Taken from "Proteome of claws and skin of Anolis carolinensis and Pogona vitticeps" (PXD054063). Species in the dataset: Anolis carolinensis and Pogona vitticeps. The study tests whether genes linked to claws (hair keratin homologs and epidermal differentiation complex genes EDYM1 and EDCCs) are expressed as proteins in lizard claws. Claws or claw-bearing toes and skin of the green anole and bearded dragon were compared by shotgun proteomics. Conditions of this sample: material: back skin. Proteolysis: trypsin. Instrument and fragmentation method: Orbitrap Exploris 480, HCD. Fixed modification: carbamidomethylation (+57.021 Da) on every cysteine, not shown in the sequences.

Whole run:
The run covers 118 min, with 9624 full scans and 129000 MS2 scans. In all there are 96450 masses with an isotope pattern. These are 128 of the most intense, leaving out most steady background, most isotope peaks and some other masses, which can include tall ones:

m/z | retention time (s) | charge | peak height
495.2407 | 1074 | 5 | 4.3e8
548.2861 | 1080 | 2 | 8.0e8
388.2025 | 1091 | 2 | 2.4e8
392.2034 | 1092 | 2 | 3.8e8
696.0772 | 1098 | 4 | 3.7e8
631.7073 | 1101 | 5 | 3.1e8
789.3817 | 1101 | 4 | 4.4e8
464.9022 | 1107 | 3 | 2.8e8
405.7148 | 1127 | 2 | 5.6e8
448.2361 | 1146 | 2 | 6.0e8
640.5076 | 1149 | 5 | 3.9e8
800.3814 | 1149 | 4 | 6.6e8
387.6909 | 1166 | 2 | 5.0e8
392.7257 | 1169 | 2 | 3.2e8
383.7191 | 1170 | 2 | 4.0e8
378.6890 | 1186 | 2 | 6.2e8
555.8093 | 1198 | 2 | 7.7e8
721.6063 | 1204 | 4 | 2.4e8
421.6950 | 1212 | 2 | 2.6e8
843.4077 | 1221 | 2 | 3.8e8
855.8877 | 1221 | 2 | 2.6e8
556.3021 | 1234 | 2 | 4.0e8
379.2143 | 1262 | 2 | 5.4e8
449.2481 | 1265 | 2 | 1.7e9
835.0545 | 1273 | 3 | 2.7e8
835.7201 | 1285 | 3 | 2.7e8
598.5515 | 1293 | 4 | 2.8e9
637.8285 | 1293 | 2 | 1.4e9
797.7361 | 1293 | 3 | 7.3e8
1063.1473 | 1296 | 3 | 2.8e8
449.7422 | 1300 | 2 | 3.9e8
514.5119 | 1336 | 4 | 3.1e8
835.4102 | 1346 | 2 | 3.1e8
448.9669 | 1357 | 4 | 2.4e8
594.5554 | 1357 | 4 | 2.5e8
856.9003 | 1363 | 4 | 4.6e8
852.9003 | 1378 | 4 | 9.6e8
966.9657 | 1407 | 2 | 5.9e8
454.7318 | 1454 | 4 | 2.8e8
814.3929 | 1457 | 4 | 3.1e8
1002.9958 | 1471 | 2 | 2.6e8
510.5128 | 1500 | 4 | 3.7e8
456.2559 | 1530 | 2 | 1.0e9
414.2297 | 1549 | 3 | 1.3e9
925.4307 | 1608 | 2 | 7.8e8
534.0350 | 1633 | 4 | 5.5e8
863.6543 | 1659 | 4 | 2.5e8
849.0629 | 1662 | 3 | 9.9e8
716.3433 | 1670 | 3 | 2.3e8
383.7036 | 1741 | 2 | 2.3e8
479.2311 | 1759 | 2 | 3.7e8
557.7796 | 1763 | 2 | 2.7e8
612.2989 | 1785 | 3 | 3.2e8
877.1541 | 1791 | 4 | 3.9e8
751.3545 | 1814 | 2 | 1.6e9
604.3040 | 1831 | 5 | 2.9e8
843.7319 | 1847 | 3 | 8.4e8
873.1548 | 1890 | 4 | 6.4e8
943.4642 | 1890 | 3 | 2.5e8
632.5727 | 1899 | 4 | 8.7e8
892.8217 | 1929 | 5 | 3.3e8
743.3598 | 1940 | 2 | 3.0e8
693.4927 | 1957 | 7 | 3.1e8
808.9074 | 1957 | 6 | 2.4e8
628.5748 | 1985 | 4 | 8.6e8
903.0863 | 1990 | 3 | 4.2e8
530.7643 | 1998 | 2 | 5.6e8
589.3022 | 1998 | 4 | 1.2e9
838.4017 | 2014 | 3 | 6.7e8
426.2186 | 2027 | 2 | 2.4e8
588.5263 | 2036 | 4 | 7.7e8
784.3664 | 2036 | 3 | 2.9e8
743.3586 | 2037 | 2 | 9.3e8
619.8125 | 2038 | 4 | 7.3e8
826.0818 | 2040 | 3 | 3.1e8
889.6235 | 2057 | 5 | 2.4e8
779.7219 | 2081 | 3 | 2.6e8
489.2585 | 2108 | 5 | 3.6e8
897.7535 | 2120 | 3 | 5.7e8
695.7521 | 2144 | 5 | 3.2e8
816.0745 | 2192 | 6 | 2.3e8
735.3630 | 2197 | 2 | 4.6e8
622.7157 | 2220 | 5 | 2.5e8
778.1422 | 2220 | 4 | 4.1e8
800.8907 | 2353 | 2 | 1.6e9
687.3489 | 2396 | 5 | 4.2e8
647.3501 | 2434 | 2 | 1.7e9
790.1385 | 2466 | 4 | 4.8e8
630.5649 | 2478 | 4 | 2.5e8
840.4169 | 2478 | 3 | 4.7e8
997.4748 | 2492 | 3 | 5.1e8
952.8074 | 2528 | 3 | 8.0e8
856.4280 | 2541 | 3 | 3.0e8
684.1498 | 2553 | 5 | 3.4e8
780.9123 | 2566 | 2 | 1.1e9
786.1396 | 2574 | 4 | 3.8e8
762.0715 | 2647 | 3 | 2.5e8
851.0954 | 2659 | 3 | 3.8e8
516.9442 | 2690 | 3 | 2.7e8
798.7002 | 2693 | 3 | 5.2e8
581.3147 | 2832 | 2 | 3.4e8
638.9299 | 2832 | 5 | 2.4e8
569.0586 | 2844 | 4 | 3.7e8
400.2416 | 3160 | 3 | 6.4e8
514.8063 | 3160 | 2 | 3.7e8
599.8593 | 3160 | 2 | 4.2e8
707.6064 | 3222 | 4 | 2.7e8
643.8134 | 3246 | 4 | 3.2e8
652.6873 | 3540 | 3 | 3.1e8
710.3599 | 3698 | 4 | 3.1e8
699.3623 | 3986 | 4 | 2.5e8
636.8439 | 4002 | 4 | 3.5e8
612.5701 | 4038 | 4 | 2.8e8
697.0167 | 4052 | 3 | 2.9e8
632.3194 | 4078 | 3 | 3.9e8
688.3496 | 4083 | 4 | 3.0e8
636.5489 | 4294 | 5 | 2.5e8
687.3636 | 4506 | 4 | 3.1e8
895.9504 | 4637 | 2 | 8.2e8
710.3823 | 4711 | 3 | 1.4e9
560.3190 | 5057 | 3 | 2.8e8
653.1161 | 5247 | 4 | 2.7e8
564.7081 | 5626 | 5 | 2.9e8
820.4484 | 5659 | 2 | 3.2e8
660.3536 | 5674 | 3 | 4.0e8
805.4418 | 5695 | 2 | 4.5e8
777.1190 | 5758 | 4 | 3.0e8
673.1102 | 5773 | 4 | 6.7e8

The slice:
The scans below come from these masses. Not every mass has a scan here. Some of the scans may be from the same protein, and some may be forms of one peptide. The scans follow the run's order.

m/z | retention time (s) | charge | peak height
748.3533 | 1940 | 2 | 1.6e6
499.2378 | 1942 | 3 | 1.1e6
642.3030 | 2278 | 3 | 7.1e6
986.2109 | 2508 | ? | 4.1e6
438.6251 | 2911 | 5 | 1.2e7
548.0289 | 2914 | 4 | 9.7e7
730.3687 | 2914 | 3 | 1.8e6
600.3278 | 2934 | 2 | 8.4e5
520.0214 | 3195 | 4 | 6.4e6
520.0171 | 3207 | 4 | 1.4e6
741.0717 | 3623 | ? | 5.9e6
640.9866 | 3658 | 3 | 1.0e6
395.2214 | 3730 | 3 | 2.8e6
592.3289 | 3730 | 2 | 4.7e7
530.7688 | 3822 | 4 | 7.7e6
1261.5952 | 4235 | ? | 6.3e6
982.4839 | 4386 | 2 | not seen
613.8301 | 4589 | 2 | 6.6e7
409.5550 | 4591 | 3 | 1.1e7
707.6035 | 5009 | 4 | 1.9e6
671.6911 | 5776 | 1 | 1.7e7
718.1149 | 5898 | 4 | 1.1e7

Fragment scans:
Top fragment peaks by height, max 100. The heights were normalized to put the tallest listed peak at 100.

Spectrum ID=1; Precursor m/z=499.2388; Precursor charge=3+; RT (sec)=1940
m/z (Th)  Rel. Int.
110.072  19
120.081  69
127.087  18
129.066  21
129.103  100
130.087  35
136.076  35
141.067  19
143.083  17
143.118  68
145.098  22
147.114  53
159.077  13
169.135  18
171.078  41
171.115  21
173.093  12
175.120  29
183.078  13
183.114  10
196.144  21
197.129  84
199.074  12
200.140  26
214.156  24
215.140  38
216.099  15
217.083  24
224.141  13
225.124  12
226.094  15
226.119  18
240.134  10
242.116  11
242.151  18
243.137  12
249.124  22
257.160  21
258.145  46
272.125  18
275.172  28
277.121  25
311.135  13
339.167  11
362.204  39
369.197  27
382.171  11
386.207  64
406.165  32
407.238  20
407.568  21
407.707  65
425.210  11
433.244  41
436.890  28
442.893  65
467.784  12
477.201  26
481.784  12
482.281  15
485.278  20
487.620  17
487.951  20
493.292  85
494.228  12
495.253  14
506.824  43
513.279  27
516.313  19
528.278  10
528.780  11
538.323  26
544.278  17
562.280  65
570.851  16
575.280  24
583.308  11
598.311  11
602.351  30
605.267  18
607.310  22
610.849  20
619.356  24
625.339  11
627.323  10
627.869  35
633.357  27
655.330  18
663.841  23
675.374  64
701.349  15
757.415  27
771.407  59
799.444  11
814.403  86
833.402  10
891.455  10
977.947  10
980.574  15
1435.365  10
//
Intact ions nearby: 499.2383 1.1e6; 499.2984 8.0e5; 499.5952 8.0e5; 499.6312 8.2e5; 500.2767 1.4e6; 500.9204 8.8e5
Sequences that fit:
* FEEAQSELEASQK 0.85
* FEESQAELEASQK 0.15
Another sequence also explains some of the peaks.
Explained peaks under the best match:
- 120.081: immonium F
- 129.103: y1-H2O
- 130.087: y1-NH3
- 147.114: y1
- 173.093: y3-NH3^2+
- 249.124: a2
- 258.145: y2-NH3
- 275.172: y2
- 277.121: b2
- 362.204: y3
- 406.165: b3
- 433.244: y4
- 477.201: b4
- 544.278: y5-H2O
- 562.280: y5
- 605.267: b5
- 675.374: y6
- 891.455: y8

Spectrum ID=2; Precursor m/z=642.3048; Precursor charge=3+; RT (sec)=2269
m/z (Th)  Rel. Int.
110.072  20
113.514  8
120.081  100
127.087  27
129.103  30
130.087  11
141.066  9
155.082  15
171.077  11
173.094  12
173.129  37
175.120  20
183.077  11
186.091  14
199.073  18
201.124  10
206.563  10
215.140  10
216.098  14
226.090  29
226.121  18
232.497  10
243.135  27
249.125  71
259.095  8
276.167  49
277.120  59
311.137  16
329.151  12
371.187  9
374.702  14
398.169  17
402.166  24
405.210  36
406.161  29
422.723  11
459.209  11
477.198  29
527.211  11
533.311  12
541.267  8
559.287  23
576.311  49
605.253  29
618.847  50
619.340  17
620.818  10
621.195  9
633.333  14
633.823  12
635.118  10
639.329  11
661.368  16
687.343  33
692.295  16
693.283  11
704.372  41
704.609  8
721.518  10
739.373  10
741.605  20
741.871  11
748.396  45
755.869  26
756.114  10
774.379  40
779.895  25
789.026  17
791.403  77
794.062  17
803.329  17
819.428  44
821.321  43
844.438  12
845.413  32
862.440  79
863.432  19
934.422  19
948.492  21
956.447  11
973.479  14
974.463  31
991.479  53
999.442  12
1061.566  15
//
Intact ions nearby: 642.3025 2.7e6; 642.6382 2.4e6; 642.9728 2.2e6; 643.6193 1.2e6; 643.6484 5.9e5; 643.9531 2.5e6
Against scan 1, this peptide measures about 429.20 Da heavier. Shared peaks include that scan's b2, b3, b4 and b5. Moved by the same mass: that scan's y1 to 576.311 (y4 here), y2 to 704.372 (y5 here), y3 to 791.403 (y6 here), y4 to 862.440 (y7 here), y5 to 991.479 (y8 here).
Sequences that fit:
* FEEAQSELEASQK(carb)ETR 0.90
Explained peaks:
- 120.081: immonium F
- 175.120: y1
- 215.140: internal-EL-CO
- 216.098: internal-QS
- 243.135: internal-EL
- 249.125: a2
- 259.095: internal-EE
- 276.167: y2
- 277.120: b2
- 405.210: y3
- 406.161: b3
- 422.723: y7-H2O^2+
- 459.209: internal-SELE
- 477.198: b4
- 559.287: y4-NH3
- 576.311: y4
- 605.253: b5
- 687.343: y5-NH3
- 692.295: b6
- 704.372: y5
- 774.379: y6-NH3
- 791.403: y6
- 803.329: b7-H2O
- 821.321: b7
- 844.438: y7-H2O
- 845.413: y7-NH3
- 862.440: y7
- 934.422: b8
- 973.479: y8-H2O
- 974.463: y8-NH3
- 991.479: y8

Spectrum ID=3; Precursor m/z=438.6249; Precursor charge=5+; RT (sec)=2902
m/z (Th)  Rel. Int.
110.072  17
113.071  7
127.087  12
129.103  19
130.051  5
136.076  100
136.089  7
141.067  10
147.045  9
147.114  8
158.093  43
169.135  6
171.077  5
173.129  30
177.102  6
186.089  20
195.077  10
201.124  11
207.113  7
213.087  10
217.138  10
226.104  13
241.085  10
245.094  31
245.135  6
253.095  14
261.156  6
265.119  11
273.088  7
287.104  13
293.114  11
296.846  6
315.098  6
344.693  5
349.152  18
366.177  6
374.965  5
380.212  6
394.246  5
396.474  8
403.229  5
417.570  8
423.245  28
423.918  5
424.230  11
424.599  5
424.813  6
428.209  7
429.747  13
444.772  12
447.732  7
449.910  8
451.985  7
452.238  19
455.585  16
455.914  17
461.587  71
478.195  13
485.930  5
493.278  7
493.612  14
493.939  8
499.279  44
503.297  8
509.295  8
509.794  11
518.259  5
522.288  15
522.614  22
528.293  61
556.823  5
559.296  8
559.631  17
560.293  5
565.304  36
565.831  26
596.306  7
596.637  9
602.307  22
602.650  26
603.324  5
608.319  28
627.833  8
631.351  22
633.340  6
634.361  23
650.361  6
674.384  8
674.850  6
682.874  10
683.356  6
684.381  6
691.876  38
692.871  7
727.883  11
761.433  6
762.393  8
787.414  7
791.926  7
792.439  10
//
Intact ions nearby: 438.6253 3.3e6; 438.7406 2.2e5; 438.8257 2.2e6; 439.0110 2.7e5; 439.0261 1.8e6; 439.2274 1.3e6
Sequences that fit:
* NAYEESLDHLETLKRENK 0.99
Explained peaks:
- 110.072: immonium H
- 129.103: y1-H2O
- 136.076: immonium Y
- 147.114: y1
- 158.093: a2
- 173.129: internal-SL-CO
- 186.089: b2
- 201.124: internal-SL
- 253.095: internal-DH
- 261.156: y2
- 265.119: internal-YE-CO
- 293.114: internal-YE
- 296.846: y7^3+
- 349.152: b3
- 366.177: internal-LDH
- 394.246: y6^2+
- 423.245: y10^3+
- 444.772: y7^2+
- 461.587: y11^3+
- 478.195: b4
- 499.279: y12^3+
- 509.295: y8^2+
- 528.293: y13^3+
- 556.823: y9-H2O^2+
- 565.831: y9^2+
- 634.361: y10^2+
- 674.384: y5
- 682.874: y11-H2O^2+
- 683.356: y11-NH3^2+
- 691.876: y11^2+
- 791.926: y13^2+

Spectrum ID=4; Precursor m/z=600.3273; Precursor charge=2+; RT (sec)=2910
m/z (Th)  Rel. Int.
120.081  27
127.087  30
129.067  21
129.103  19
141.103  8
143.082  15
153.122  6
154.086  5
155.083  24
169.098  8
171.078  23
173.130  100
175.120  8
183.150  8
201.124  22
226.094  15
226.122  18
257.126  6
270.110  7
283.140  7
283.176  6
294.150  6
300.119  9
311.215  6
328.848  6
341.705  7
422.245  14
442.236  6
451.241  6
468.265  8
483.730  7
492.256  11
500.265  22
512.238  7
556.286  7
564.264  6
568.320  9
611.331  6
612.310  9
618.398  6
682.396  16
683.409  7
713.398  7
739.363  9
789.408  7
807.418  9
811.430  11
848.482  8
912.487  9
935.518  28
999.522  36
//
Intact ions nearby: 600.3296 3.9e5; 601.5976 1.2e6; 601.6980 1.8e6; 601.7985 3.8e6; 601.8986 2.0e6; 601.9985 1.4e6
Sequences that fit:
* SLSTEIFKM(ox)K 0.50
* SLSTELFKM(ox)K 0.50
Leucine and isoleucine cannot be told apart here.
Explained peaks under the best match:
- 120.081: immonium F
- 129.103: y1-H2O
- 173.130: a2
- 201.124: b2
- 294.150: y2
- 341.705: y5^2+
- 422.245: y3
- 468.265: y8-CH4SO^2+
- 500.265: y8^2+
- 568.320: prec-CH4SO^2+
- 618.398: y5-CH4SO
- 682.396: y5
- 811.430: y6
- 912.487: y7
- 935.518: y8-CH4SO
- 999.522: y8

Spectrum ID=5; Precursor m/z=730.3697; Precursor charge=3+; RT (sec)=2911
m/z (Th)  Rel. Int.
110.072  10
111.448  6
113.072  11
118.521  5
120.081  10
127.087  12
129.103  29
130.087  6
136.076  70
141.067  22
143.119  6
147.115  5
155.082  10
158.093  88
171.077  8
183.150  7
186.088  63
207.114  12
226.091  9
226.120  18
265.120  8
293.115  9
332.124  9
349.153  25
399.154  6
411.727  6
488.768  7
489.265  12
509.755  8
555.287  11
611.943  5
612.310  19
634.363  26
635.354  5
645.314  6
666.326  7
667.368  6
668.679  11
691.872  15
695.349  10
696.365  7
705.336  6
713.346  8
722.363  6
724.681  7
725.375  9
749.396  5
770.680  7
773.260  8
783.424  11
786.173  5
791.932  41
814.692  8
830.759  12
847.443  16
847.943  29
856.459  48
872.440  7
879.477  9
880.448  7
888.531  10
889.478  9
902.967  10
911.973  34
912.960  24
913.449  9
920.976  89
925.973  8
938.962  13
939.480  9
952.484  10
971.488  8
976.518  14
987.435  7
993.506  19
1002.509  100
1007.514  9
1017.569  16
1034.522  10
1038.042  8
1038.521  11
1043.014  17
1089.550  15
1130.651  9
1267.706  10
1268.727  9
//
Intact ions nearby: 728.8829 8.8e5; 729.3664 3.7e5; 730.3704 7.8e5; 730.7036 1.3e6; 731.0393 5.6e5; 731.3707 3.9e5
The same neutral mass as scan 3, at another charge and at about the same time. Recurring here: that scan's b2, b3, y1, y10^2+, y11^2+ and y13^2+.
Sequences that fit:
* NAYEESLDHLETLKRENK 0.99
Explained peaks:
- 110.072: immonium H
- 129.103: y1-H2O
- 130.087: y1-NH3
- 136.076: immonium Y
- 147.115: y1
- 158.093: a2
- 186.088: b2
- 265.120: internal-YE-CO
- 293.115: internal-YE
- 332.124: b3-NH3
- 349.153: b3
- 634.363: y10^2+
- 668.679: y16^3+
- 691.872: y11^2+
- 724.681: prec-NH3^3+
- 783.424: y13-NH3^2+
- 791.932: y13^2+
- 847.443: y14-H2O^2+
- 847.943: y14-NH3^2+
- 856.459: y14^2+
- 888.531: y7
- 911.973: y15-H2O^2+
- 920.976: y15^2+
- 993.506: y16-H2O^2+
- 1002.509: y16^2+
- 1017.569: y8
- 1038.042: y17^2+
- 1130.651: y9
- 1267.706: y10

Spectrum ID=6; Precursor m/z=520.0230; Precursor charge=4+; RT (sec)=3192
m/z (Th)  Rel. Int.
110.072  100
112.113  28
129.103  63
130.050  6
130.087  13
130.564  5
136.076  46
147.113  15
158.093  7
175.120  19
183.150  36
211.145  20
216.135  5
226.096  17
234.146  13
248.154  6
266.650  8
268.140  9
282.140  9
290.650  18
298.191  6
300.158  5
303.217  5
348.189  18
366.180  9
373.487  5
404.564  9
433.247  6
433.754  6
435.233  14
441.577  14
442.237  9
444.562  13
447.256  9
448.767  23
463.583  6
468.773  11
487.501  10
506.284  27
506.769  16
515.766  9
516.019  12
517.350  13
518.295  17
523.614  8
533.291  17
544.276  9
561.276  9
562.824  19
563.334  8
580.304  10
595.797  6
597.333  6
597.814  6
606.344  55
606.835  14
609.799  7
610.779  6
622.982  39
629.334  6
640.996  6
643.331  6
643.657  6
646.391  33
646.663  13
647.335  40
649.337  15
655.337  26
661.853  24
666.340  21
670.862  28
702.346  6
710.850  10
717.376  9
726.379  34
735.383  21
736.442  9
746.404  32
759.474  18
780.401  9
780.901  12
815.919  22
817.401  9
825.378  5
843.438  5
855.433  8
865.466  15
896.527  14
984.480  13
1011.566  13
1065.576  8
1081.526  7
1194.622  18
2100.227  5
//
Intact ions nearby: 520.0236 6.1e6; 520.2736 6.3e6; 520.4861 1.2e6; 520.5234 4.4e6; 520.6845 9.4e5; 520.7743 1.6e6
Sequences that fit:
* MKNAYEESLDHLETLKR 0.90
Explained peaks:
- 110.072: immonium H
- 136.076: immonium Y
- 158.093: y1-NH3
- 175.120: y1
- 216.135: y5^3+
- 303.217: y2
- 366.180: internal-LDH
- 404.564: y10^3+
- 448.767: y7^2+
- 506.284: y8^2+
- 515.766: prec-NH3^4+
- 516.019: prec-NH3^4+ iso1
- 517.350: y4
- 562.824: y9^2+
- 597.333: y10-H2O^2+
- 606.344: y10^2+
- 646.391: y5
- 649.337: y16^3+
- 661.853: y11-H2O^2+
- 670.862: y11^2+
- 726.379: y12-H2O^2+
- 735.383: y12^2+
- 759.474: y6
- 843.438: y14-H2O^2+
- 896.527: y7
- 1011.566: y8

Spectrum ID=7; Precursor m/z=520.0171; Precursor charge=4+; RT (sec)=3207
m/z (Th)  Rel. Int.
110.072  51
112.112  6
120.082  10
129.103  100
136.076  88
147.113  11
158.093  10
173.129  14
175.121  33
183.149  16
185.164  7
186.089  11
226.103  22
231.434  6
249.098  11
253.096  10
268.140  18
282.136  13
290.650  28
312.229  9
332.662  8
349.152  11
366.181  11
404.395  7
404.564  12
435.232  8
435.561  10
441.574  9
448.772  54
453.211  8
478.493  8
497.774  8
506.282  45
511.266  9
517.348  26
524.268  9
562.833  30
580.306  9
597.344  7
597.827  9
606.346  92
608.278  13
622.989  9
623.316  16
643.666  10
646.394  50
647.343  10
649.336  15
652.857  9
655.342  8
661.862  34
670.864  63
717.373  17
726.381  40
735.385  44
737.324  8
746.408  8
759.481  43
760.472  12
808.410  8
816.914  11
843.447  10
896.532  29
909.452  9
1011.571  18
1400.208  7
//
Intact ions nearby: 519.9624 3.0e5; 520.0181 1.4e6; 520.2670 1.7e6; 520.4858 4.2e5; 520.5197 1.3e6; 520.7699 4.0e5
The same precursor as scan 6 and at about the same time. Shared peaks include scan 6's y8, y8^2+, y9^2+, y10^2+, y10^3+, y11^2+, y12^2+ and y16^3+.
Sequences that fit:
* MKNAYEESLDHLETLKR 0.99
Explained peaks:
- 110.072: immonium H
- 136.076: immonium Y
- 158.093: y1-NH3
- 175.121: y1
- 186.089: internal-NA
- 253.096: internal-DH
- 349.152: internal-NAY
- 366.181: internal-LDH
- 404.564: y10^3+
- 448.772: y7^2+
- 453.211: internal-SLDH
- 497.774: y8-NH3^2+
- 506.282: y8^2+
- 517.348: y4
- 562.833: y9^2+
- 597.344: y10-H2O^2+
- 597.827: y10-NH3^2+
- 606.346: y10^2+
- 608.278: b5
- 646.394: y5
- 649.336: y16^3+
- 661.862: y11-H2O^2+
- 670.864: y11^2+
- 726.381: y12-H2O^2+
- 735.385: y12^2+
- 737.324: b6
- 759.481: y6
- 808.410: y13-NH3^2+
- 816.914: y13^2+
- 896.532: y7
- 909.452: y15^2+
- 1011.571: y8

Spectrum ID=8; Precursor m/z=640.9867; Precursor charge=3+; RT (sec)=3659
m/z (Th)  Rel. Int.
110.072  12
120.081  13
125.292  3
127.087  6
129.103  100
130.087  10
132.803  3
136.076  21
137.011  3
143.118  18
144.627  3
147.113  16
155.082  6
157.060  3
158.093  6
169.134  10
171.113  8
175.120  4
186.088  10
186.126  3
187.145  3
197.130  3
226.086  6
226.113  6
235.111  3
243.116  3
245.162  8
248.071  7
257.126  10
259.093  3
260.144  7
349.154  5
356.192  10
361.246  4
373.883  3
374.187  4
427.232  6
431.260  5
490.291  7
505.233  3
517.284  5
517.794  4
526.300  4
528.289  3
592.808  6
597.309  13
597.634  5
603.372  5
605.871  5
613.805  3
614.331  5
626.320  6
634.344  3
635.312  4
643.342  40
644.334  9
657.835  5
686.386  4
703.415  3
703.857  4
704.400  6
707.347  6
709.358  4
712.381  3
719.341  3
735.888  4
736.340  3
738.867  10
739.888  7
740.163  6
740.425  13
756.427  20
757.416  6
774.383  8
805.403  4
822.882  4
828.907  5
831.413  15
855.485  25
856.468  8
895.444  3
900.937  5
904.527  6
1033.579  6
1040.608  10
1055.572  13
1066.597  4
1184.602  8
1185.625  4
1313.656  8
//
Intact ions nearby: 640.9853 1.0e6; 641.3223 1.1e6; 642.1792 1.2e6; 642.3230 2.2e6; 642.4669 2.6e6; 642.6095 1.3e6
Against scan 7, this peptide measures about 156.10 Da lighter. Shifted by that mass, divided by the ion's charge: that scan's y4 to 361.246 (y3 here), y5 to 490.291 (y4 here), y6 to 603.372 (y5 here), y7 to 740.425 (y6 here), y10^2+ to 528.289 (y9^2+ here).
Sequences that fit:
* MKNAYEESLDHLETLK 0.99
Explained peaks:
- 110.072: immonium H
- 129.103: y1-H2O
- 130.087: y1-NH3
- 136.076: immonium Y
- 147.113: y1
- 243.116: b2-NH3
- 260.144: b2
- 361.246: y3
- 374.187: b3
- 490.291: y4
- 528.289: y9^2+
- 592.808: y10^2+
- 603.372: y5
- 635.312: prec-NH3^3+
- 738.867: y12^2+
- 740.425: y6
- 774.383: y13^2+
- 822.882: y14-NH3^2+
- 831.413: y14^2+
- 895.444: y15^2+
- 1055.572: y9
- 1184.602: y10
- 1313.656: y11

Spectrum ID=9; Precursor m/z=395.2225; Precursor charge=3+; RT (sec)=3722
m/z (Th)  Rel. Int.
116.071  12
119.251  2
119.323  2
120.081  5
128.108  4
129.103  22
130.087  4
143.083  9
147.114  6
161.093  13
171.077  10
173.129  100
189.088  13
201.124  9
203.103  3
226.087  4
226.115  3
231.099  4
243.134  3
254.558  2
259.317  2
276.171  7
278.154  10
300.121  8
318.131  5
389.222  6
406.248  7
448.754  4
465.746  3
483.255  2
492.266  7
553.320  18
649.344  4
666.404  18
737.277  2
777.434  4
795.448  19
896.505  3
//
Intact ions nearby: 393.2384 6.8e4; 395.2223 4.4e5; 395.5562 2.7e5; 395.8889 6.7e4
Sequences that fit:
* SLSTEIFKMK 0.45
* SLSTELFKMK 0.45
Leucine and isoleucine cannot be told apart here.
Explained peaks under the best match:
- 120.081: immonium F
- 129.103: y1-H2O
- 130.087: y1-NH3
- 147.114: y1
- 161.093: internal-ST-CO
- 171.077: internal-ST-H2O
- 173.129: a2
- 189.088: internal-ST
- 201.124: b2
- 203.103: internal-TE-CO
- 231.099: internal-TE
- 243.134: internal-EI
- 276.171: internal-FK
- 278.154: y2
- 300.121: internal-STE-H2O
- 318.131: internal-STE
- 406.248: y3
- 448.754: y7^2+
- 492.266: y8^2+
- 553.320: y4
- 666.404: y5
- 777.434: y6-H2O
- 795.448: y6
- 896.505: y7

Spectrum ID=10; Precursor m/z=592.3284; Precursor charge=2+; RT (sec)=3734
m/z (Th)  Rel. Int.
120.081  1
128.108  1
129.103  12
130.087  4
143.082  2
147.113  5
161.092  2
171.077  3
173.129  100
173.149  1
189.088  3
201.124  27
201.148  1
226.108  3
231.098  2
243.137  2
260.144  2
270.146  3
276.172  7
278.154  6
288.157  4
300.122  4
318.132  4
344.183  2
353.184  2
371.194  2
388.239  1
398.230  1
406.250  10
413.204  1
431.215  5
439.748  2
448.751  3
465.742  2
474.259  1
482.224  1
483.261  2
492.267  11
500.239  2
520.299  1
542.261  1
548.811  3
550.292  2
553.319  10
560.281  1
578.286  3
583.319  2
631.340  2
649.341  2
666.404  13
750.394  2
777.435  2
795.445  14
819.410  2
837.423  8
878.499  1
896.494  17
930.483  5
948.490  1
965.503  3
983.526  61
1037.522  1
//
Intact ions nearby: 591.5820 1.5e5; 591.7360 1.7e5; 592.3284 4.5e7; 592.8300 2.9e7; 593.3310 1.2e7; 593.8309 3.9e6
Sequences that fit:
* SLSTEIFKMK 0.50
* SLSTELFKMK 0.50
Leucine and isoleucine cannot be told apart here.
Explained peaks under the best match:
- 120.081: immonium F
- 129.103: y1-H2O
- 130.087: y1-NH3
- 147.113: y1
- 161.092: internal-ST-CO
- 171.077: internal-ST-H2O
- 173.129: a2
- 189.088: internal-ST
- 201.124: b2
- 231.098: internal-TE
- 243.137: internal-EI
- 260.144: y2-H2O
- 270.146: b3-H2O
- 276.172: internal-FK
- 278.154: y2
- 288.157: b3
- 300.122: internal-STE-H2O
- 318.132: internal-STE
- 344.183: internal-TEI
- 371.194: b4-H2O
- 388.239: y3-H2O
- 398.230: y6^2+
- 406.250: y3
- 431.215: internal-LSTE
- 439.748: y7-H2O^2+
- 448.751: y7^2+
- 483.261: y8-H2O^2+
- 492.267: y8^2+
- 500.239: b5-H2O
- 520.299: internal-IFKM
- 548.811: y9^2+
- 553.319: y4
- 583.319: prec-H2O^2+
- 666.404: y5
- 777.435: y6-H2O
- 795.445: y6
- 896.494: y7
- 983.526: y8

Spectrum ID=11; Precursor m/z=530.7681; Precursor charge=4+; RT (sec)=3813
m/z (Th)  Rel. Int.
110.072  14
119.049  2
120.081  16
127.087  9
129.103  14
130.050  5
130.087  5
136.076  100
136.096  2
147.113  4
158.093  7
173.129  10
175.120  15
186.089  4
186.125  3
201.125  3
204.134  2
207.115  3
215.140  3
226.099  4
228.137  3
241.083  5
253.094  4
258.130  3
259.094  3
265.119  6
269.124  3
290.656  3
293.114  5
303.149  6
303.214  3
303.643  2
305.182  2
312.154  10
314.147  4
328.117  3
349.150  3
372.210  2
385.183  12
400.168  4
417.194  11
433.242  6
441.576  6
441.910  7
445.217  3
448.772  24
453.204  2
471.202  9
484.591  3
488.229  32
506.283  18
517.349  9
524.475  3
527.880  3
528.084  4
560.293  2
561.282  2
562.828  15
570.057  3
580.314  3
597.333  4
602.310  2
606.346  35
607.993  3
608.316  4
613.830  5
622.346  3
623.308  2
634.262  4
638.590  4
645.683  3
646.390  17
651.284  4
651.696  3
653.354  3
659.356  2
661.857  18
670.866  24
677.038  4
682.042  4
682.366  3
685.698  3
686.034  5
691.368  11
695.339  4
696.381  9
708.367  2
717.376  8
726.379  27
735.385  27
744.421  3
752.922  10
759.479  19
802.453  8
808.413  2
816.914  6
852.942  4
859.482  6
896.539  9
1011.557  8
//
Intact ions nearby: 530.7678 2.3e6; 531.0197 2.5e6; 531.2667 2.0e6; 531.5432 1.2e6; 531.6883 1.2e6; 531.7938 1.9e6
Against scan 6, the neutral mass is about 42.98 Da heavier. Shared peaks include scan 6's y7, y7^2+, y8, y8^2+, y9^2+, y10^2+, y11^2+ and y12^2+.
Sequences that fit:
* (carb)-MKNAYEESLDHLETLKR 0.50
* MK(carb)NAYEESLDHLETLKR 0.40
Same sequence; the site is what is uncertain.
Explained peaks under the best match:
- 110.072: immonium H
- 136.076: immonium Y
- 158.093: y1-NH3
- 173.129: internal-SL-CO
- 175.120: y1
- 186.089: internal-NA
- 201.125: internal-SL
- 215.140: internal-TL
- 241.083: internal-EE-H2O
- 253.094: internal-DH
- 259.094: internal-EE
- 265.119: internal-YE-CO
- 293.114: internal-YE
- 303.149: b2
- 303.214: y2
- 349.150: internal-NAY
- 400.168: b3-NH3
- 417.194: b3
- 448.772: y7^2+
- 471.202: b4-NH3
- 488.229: b4
- 506.283: y8^2+
- 517.349: y4
- 562.828: y9^2+
- 597.333: y10-H2O^2+
- 606.346: y10^2+
- 634.262: b5-NH3
- 646.390: y5
- 651.284: b5
- 661.857: y11-H2O^2+
- 670.866: y11^2+
- 726.379: y12-H2O^2+
- 735.385: y12^2+
- 759.479: y6
- 808.413: y13-NH3^2+
- 816.914: y13^2+
- 896.539: y7
- 1011.557: y8

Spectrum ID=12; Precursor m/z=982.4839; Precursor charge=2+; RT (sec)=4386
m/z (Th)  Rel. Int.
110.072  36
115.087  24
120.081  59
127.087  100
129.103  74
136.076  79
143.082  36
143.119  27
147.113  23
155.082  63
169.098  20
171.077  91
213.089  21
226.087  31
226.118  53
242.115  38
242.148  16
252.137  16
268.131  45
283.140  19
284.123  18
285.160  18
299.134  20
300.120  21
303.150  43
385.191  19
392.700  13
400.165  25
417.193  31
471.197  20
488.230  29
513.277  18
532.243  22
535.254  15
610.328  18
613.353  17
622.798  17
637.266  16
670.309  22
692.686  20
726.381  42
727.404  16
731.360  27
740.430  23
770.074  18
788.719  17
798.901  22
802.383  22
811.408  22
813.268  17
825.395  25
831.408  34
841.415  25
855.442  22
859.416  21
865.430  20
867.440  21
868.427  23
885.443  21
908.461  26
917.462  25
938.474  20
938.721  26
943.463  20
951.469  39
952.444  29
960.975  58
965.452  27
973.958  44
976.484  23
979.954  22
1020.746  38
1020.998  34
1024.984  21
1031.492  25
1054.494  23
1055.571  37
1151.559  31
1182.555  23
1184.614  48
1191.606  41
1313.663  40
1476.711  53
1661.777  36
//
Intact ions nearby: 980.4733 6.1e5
Relative to scan 8, this peptide measures about 43.01 Da heavier. Shared peaks include that scan's y1, y6, y9, y10, y11 and y14^2+. Moved by the same mass: that scan's b3 to 417.193.
Sequences that fit:
* MK(carb)NAYEESLDHLETLK 0.90
Explained peaks:
- 110.072: immonium H
- 129.103: y1-H2O
- 136.076: immonium Y
- 147.113: y1
- 303.150: b2
- 400.165: b3-NH3
- 417.193: b3
- 471.197: b4-NH3
- 488.230: b4
- 740.430: y6
- 831.408: y14^2+
- 855.442: y7
- 973.958: prec-NH3^2+
- 1055.571: y9
- 1184.614: y10
- 1313.663: y11
- 1476.711: y12
- 1661.777: y14

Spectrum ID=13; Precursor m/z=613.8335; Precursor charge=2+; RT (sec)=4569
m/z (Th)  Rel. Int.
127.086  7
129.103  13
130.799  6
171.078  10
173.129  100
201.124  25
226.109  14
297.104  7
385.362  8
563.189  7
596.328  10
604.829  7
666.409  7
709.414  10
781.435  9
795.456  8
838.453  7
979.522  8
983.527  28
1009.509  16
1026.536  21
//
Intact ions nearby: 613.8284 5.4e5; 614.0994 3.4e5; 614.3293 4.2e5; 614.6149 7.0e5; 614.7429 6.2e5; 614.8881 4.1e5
Sequences that fit:
* SLSTEIFK(carb)MK 0.20
* SLSTELFK(carb)MK 0.20
* something unlisted 0.60
Leucine and isoleucine cannot be told apart here.
Explained peaks under the best match:
- 129.103: y1-H2O
- 173.129: a2
- 201.124: b2
- 596.328: y4
- 604.829: prec-H2O^2+
- 709.414: y5
- 838.453: y6
- 1009.509: y8-NH3
- 1026.536: y8

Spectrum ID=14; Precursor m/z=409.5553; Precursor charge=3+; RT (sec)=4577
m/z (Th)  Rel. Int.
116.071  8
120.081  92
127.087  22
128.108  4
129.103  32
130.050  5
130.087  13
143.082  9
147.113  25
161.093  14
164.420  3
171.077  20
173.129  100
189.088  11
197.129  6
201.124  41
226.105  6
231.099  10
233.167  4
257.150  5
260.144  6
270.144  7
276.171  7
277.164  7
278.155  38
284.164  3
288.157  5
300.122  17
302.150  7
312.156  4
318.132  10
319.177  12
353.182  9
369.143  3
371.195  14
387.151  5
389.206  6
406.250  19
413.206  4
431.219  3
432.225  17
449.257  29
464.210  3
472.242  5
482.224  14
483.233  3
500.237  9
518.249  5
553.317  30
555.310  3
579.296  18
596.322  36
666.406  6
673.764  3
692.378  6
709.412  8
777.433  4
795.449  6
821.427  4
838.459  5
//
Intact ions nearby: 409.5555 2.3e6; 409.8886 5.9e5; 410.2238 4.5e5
Sequences that fit:
* SLSTEIFK(carb)MK 0.45
* SLSTELFK(carb)MK 0.45
Leucine and isoleucine cannot be told apart here.
Explained peaks under the best match:
- 120.081: immonium F
- 129.103: y1-H2O
- 130.087: y1-NH3
- 147.113: y1
- 161.093: internal-ST-CO
- 171.077: internal-ST-H2O
- 173.129: a2
- 189.088: internal-ST
- 201.124: b2
- 231.099: internal-TE
- 260.144: y2-H2O
- 270.144: b3-H2O
- 278.155: y2
- 288.157: b3
- 300.122: internal-STE-H2O
- 318.132: internal-STE
- 319.177: internal-FK(carb)
- 371.195: b4-H2O
- 389.206: b4
- 431.219: internal-LSTE
- 432.225: y3-NH3
- 449.257: y3
- 500.237: b5-H2O
- 518.249: b5
- 579.296: y4-NH3
- 596.322: y4
- 692.378: y5-NH3
- 709.412: y5
- 821.427: y6-NH3
- 838.459: y6

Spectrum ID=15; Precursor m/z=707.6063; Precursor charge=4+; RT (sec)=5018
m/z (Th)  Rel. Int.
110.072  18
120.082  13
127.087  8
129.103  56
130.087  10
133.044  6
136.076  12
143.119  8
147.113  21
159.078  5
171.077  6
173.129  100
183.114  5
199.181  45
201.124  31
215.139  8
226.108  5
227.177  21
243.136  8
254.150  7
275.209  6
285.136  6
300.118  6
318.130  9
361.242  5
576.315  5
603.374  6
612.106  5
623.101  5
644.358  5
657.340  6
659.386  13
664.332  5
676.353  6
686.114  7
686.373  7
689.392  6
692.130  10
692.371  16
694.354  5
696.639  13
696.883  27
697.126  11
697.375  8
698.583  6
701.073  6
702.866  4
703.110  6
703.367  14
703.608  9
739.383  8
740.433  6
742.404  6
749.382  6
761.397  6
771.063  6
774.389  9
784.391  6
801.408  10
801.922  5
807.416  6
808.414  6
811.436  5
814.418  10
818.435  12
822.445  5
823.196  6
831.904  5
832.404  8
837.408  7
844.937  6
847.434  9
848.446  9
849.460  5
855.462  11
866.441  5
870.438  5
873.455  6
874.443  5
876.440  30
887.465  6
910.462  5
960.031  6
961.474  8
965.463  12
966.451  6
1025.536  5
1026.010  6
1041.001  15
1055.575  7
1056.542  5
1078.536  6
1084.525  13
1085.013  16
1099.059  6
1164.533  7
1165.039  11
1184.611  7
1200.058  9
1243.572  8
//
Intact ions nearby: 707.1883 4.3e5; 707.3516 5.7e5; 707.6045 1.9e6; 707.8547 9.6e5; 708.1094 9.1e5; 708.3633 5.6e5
Compared with scan 8, the neutral mass is about 906.46 Da heavier. The peaks in common include scan 8's y1, y3, y5, y6, y9, y10 and y13^2+.
Sequences that fit:
* SLSTELFKMKN(deam)AYEESLDHLETLK 0.98
Explained peaks:
- 110.072: immonium H
- 120.082: immonium F
- 129.103: y1-H2O
- 130.087: y1-NH3
- 136.076: immonium Y
- 147.113: y1
- 173.129: a2
- 183.114: b2-H2O
- 201.124: b2
- 300.118: internal-STE-H2O
- 318.130: internal-STE
- 361.242: y3
- 603.374: y5
- 657.340: y11^2+
- 676.353: b12^2+
- 703.110: prec-H2O^4+
- 703.367: prec-H2O^4+ iso1
- 740.433: y6
- 749.382: b13-NH3^2+
- 774.389: y13^2+
- 831.904: y14^2+
- 832.404: y14^2+ iso1
- 847.434: y21^3+
- 855.462: y7
- 876.440: y22^3+
- 961.474: y16^2+
- 1055.575: y9
- 1099.059: y18^2+
- 1184.611: y10

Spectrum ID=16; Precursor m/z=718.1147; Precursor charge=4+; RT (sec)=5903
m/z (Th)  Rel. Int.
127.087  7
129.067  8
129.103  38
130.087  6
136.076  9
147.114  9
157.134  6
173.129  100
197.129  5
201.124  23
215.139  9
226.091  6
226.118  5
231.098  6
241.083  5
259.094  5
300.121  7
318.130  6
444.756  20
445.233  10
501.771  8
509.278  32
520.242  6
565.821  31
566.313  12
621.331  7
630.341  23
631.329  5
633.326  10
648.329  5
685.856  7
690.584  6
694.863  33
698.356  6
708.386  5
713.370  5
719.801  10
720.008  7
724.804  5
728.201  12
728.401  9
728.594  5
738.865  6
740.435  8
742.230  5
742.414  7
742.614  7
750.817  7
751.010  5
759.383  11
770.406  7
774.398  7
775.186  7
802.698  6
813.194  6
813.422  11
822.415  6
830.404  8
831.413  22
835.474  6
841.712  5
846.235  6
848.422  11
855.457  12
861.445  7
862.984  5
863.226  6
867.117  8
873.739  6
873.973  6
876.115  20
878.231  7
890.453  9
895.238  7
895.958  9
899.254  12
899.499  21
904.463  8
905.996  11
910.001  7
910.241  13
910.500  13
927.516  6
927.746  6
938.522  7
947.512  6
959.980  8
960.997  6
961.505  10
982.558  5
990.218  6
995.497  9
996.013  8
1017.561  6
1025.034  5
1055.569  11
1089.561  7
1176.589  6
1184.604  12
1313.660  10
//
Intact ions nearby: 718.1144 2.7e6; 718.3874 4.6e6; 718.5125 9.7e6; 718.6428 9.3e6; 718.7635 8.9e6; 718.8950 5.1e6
Sequences that fit:
* SLSTELFKMK(carb)NAYEESLDHLETLK 0.45
* SLSTELFK(carb)MKNAYEESLDHLETLK 0.40
* something unlisted 0.15
Same sequence; the site is what is uncertain.
Explained peaks under the best match:
- 129.103: y1-H2O
- 130.087: y1-NH3
- 136.076: immonium Y
- 147.114: y1
- 173.129: a2
- 201.124: b2
- 300.121: internal-STE-H2O
- 318.130: internal-STE
- 445.233: b8-NH3^2+
- 631.329: b6
- 648.329: y11-H2O^2+
- 738.865: y12^2+
- 740.435: y6
- 774.398: y13^2+
- 822.415: y14-H2O^2+
- 831.413: y14^2+
- 855.457: y7
- 861.445: y21^3+
- 890.453: y22^3+
- 1055.569: y9
- 1176.589: y19^2+
- 1184.604: y10
- 1313.660: y11

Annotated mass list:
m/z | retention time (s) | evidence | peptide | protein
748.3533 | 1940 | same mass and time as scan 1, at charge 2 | FEEAQSELEASQK | Myosin-4-like (A0ABM5FMB9)
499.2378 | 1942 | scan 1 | FEEAQSELEASQK | Myosin-4-like (A0ABM5FMB9)
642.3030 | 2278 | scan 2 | FEEAQSELEASQK(carb)ETR | Myosin-4-like (A0ABM5FMB9)
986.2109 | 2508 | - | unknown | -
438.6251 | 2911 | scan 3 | NAYEESLDHLETLKRENK | Myosin-4-like (A0ABM5FMB9)
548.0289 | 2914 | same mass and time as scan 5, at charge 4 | NAYEESLDHLETLKRENK | Myosin-4-like (A0ABM5FMB9)
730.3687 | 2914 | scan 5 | NAYEESLDHLETLKRENK | Myosin-4-like (A0ABM5FMB9)
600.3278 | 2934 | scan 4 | SLSTEIFKM(ox)K (I or L uncertain) | Myosin-4-like (A0ABM5FMB9)
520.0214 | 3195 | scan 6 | MKNAYEESLDHLETLKR | Myosin-4-like (A0ABM5FMB9)
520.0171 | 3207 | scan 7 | MKNAYEESLDHLETLKR | Myosin-4-like (A0ABM5FMB9)
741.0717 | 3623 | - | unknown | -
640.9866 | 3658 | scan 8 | MKNAYEESLDHLETLK | Myosin-4-like (A0ABM5FMB9)
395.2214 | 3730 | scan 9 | SLSTEIFKMK (I or L uncertain) | Myosin-4-like (A0ABM5FMB9)
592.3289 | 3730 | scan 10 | SLSTEIFKMK (I or L uncertain) | Myosin-4-like (A0ABM5FMB9)
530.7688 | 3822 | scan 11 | (carb)-MKNAYEESLDHLETLKR (site uncertain) | Myosin-4-like (A0ABM5FMB9)
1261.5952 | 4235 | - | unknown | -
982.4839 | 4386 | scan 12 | MK(carb)NAYEESLDHLETLK | Myosin-4-like (A0ABM5FMB9)
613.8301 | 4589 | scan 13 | SLSTEIFK(carb)MK (only a guess) | Myosin-4-like (A0ABM5FMB9), if the peptide is right
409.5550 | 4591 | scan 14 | SLSTEIFK(carb)MK (I or L uncertain) | Myosin-4-like (A0ABM5FMB9)
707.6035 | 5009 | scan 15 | SLSTELFKMKN(deam)AYEESLDHLETLK | Myosin-4-like (A0ABM5FMB9)
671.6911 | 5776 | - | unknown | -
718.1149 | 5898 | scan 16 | SLSTELFKMK(carb)NAYEESLDHLETLK (site uncertain) | Myosin-4-like (A0ABM5FMB9)

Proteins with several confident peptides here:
- Scans 1, 2, 3, 4, 5, 6, 7, 8, 9, 10, 11, 12, 14, 15 and 16: 7 peptides of Myosin-4-like (LOC110075058, A0ABM5FMB9). These scans cover residues 1461-1504 of its 1936 residues. Scan 13 may belong here too.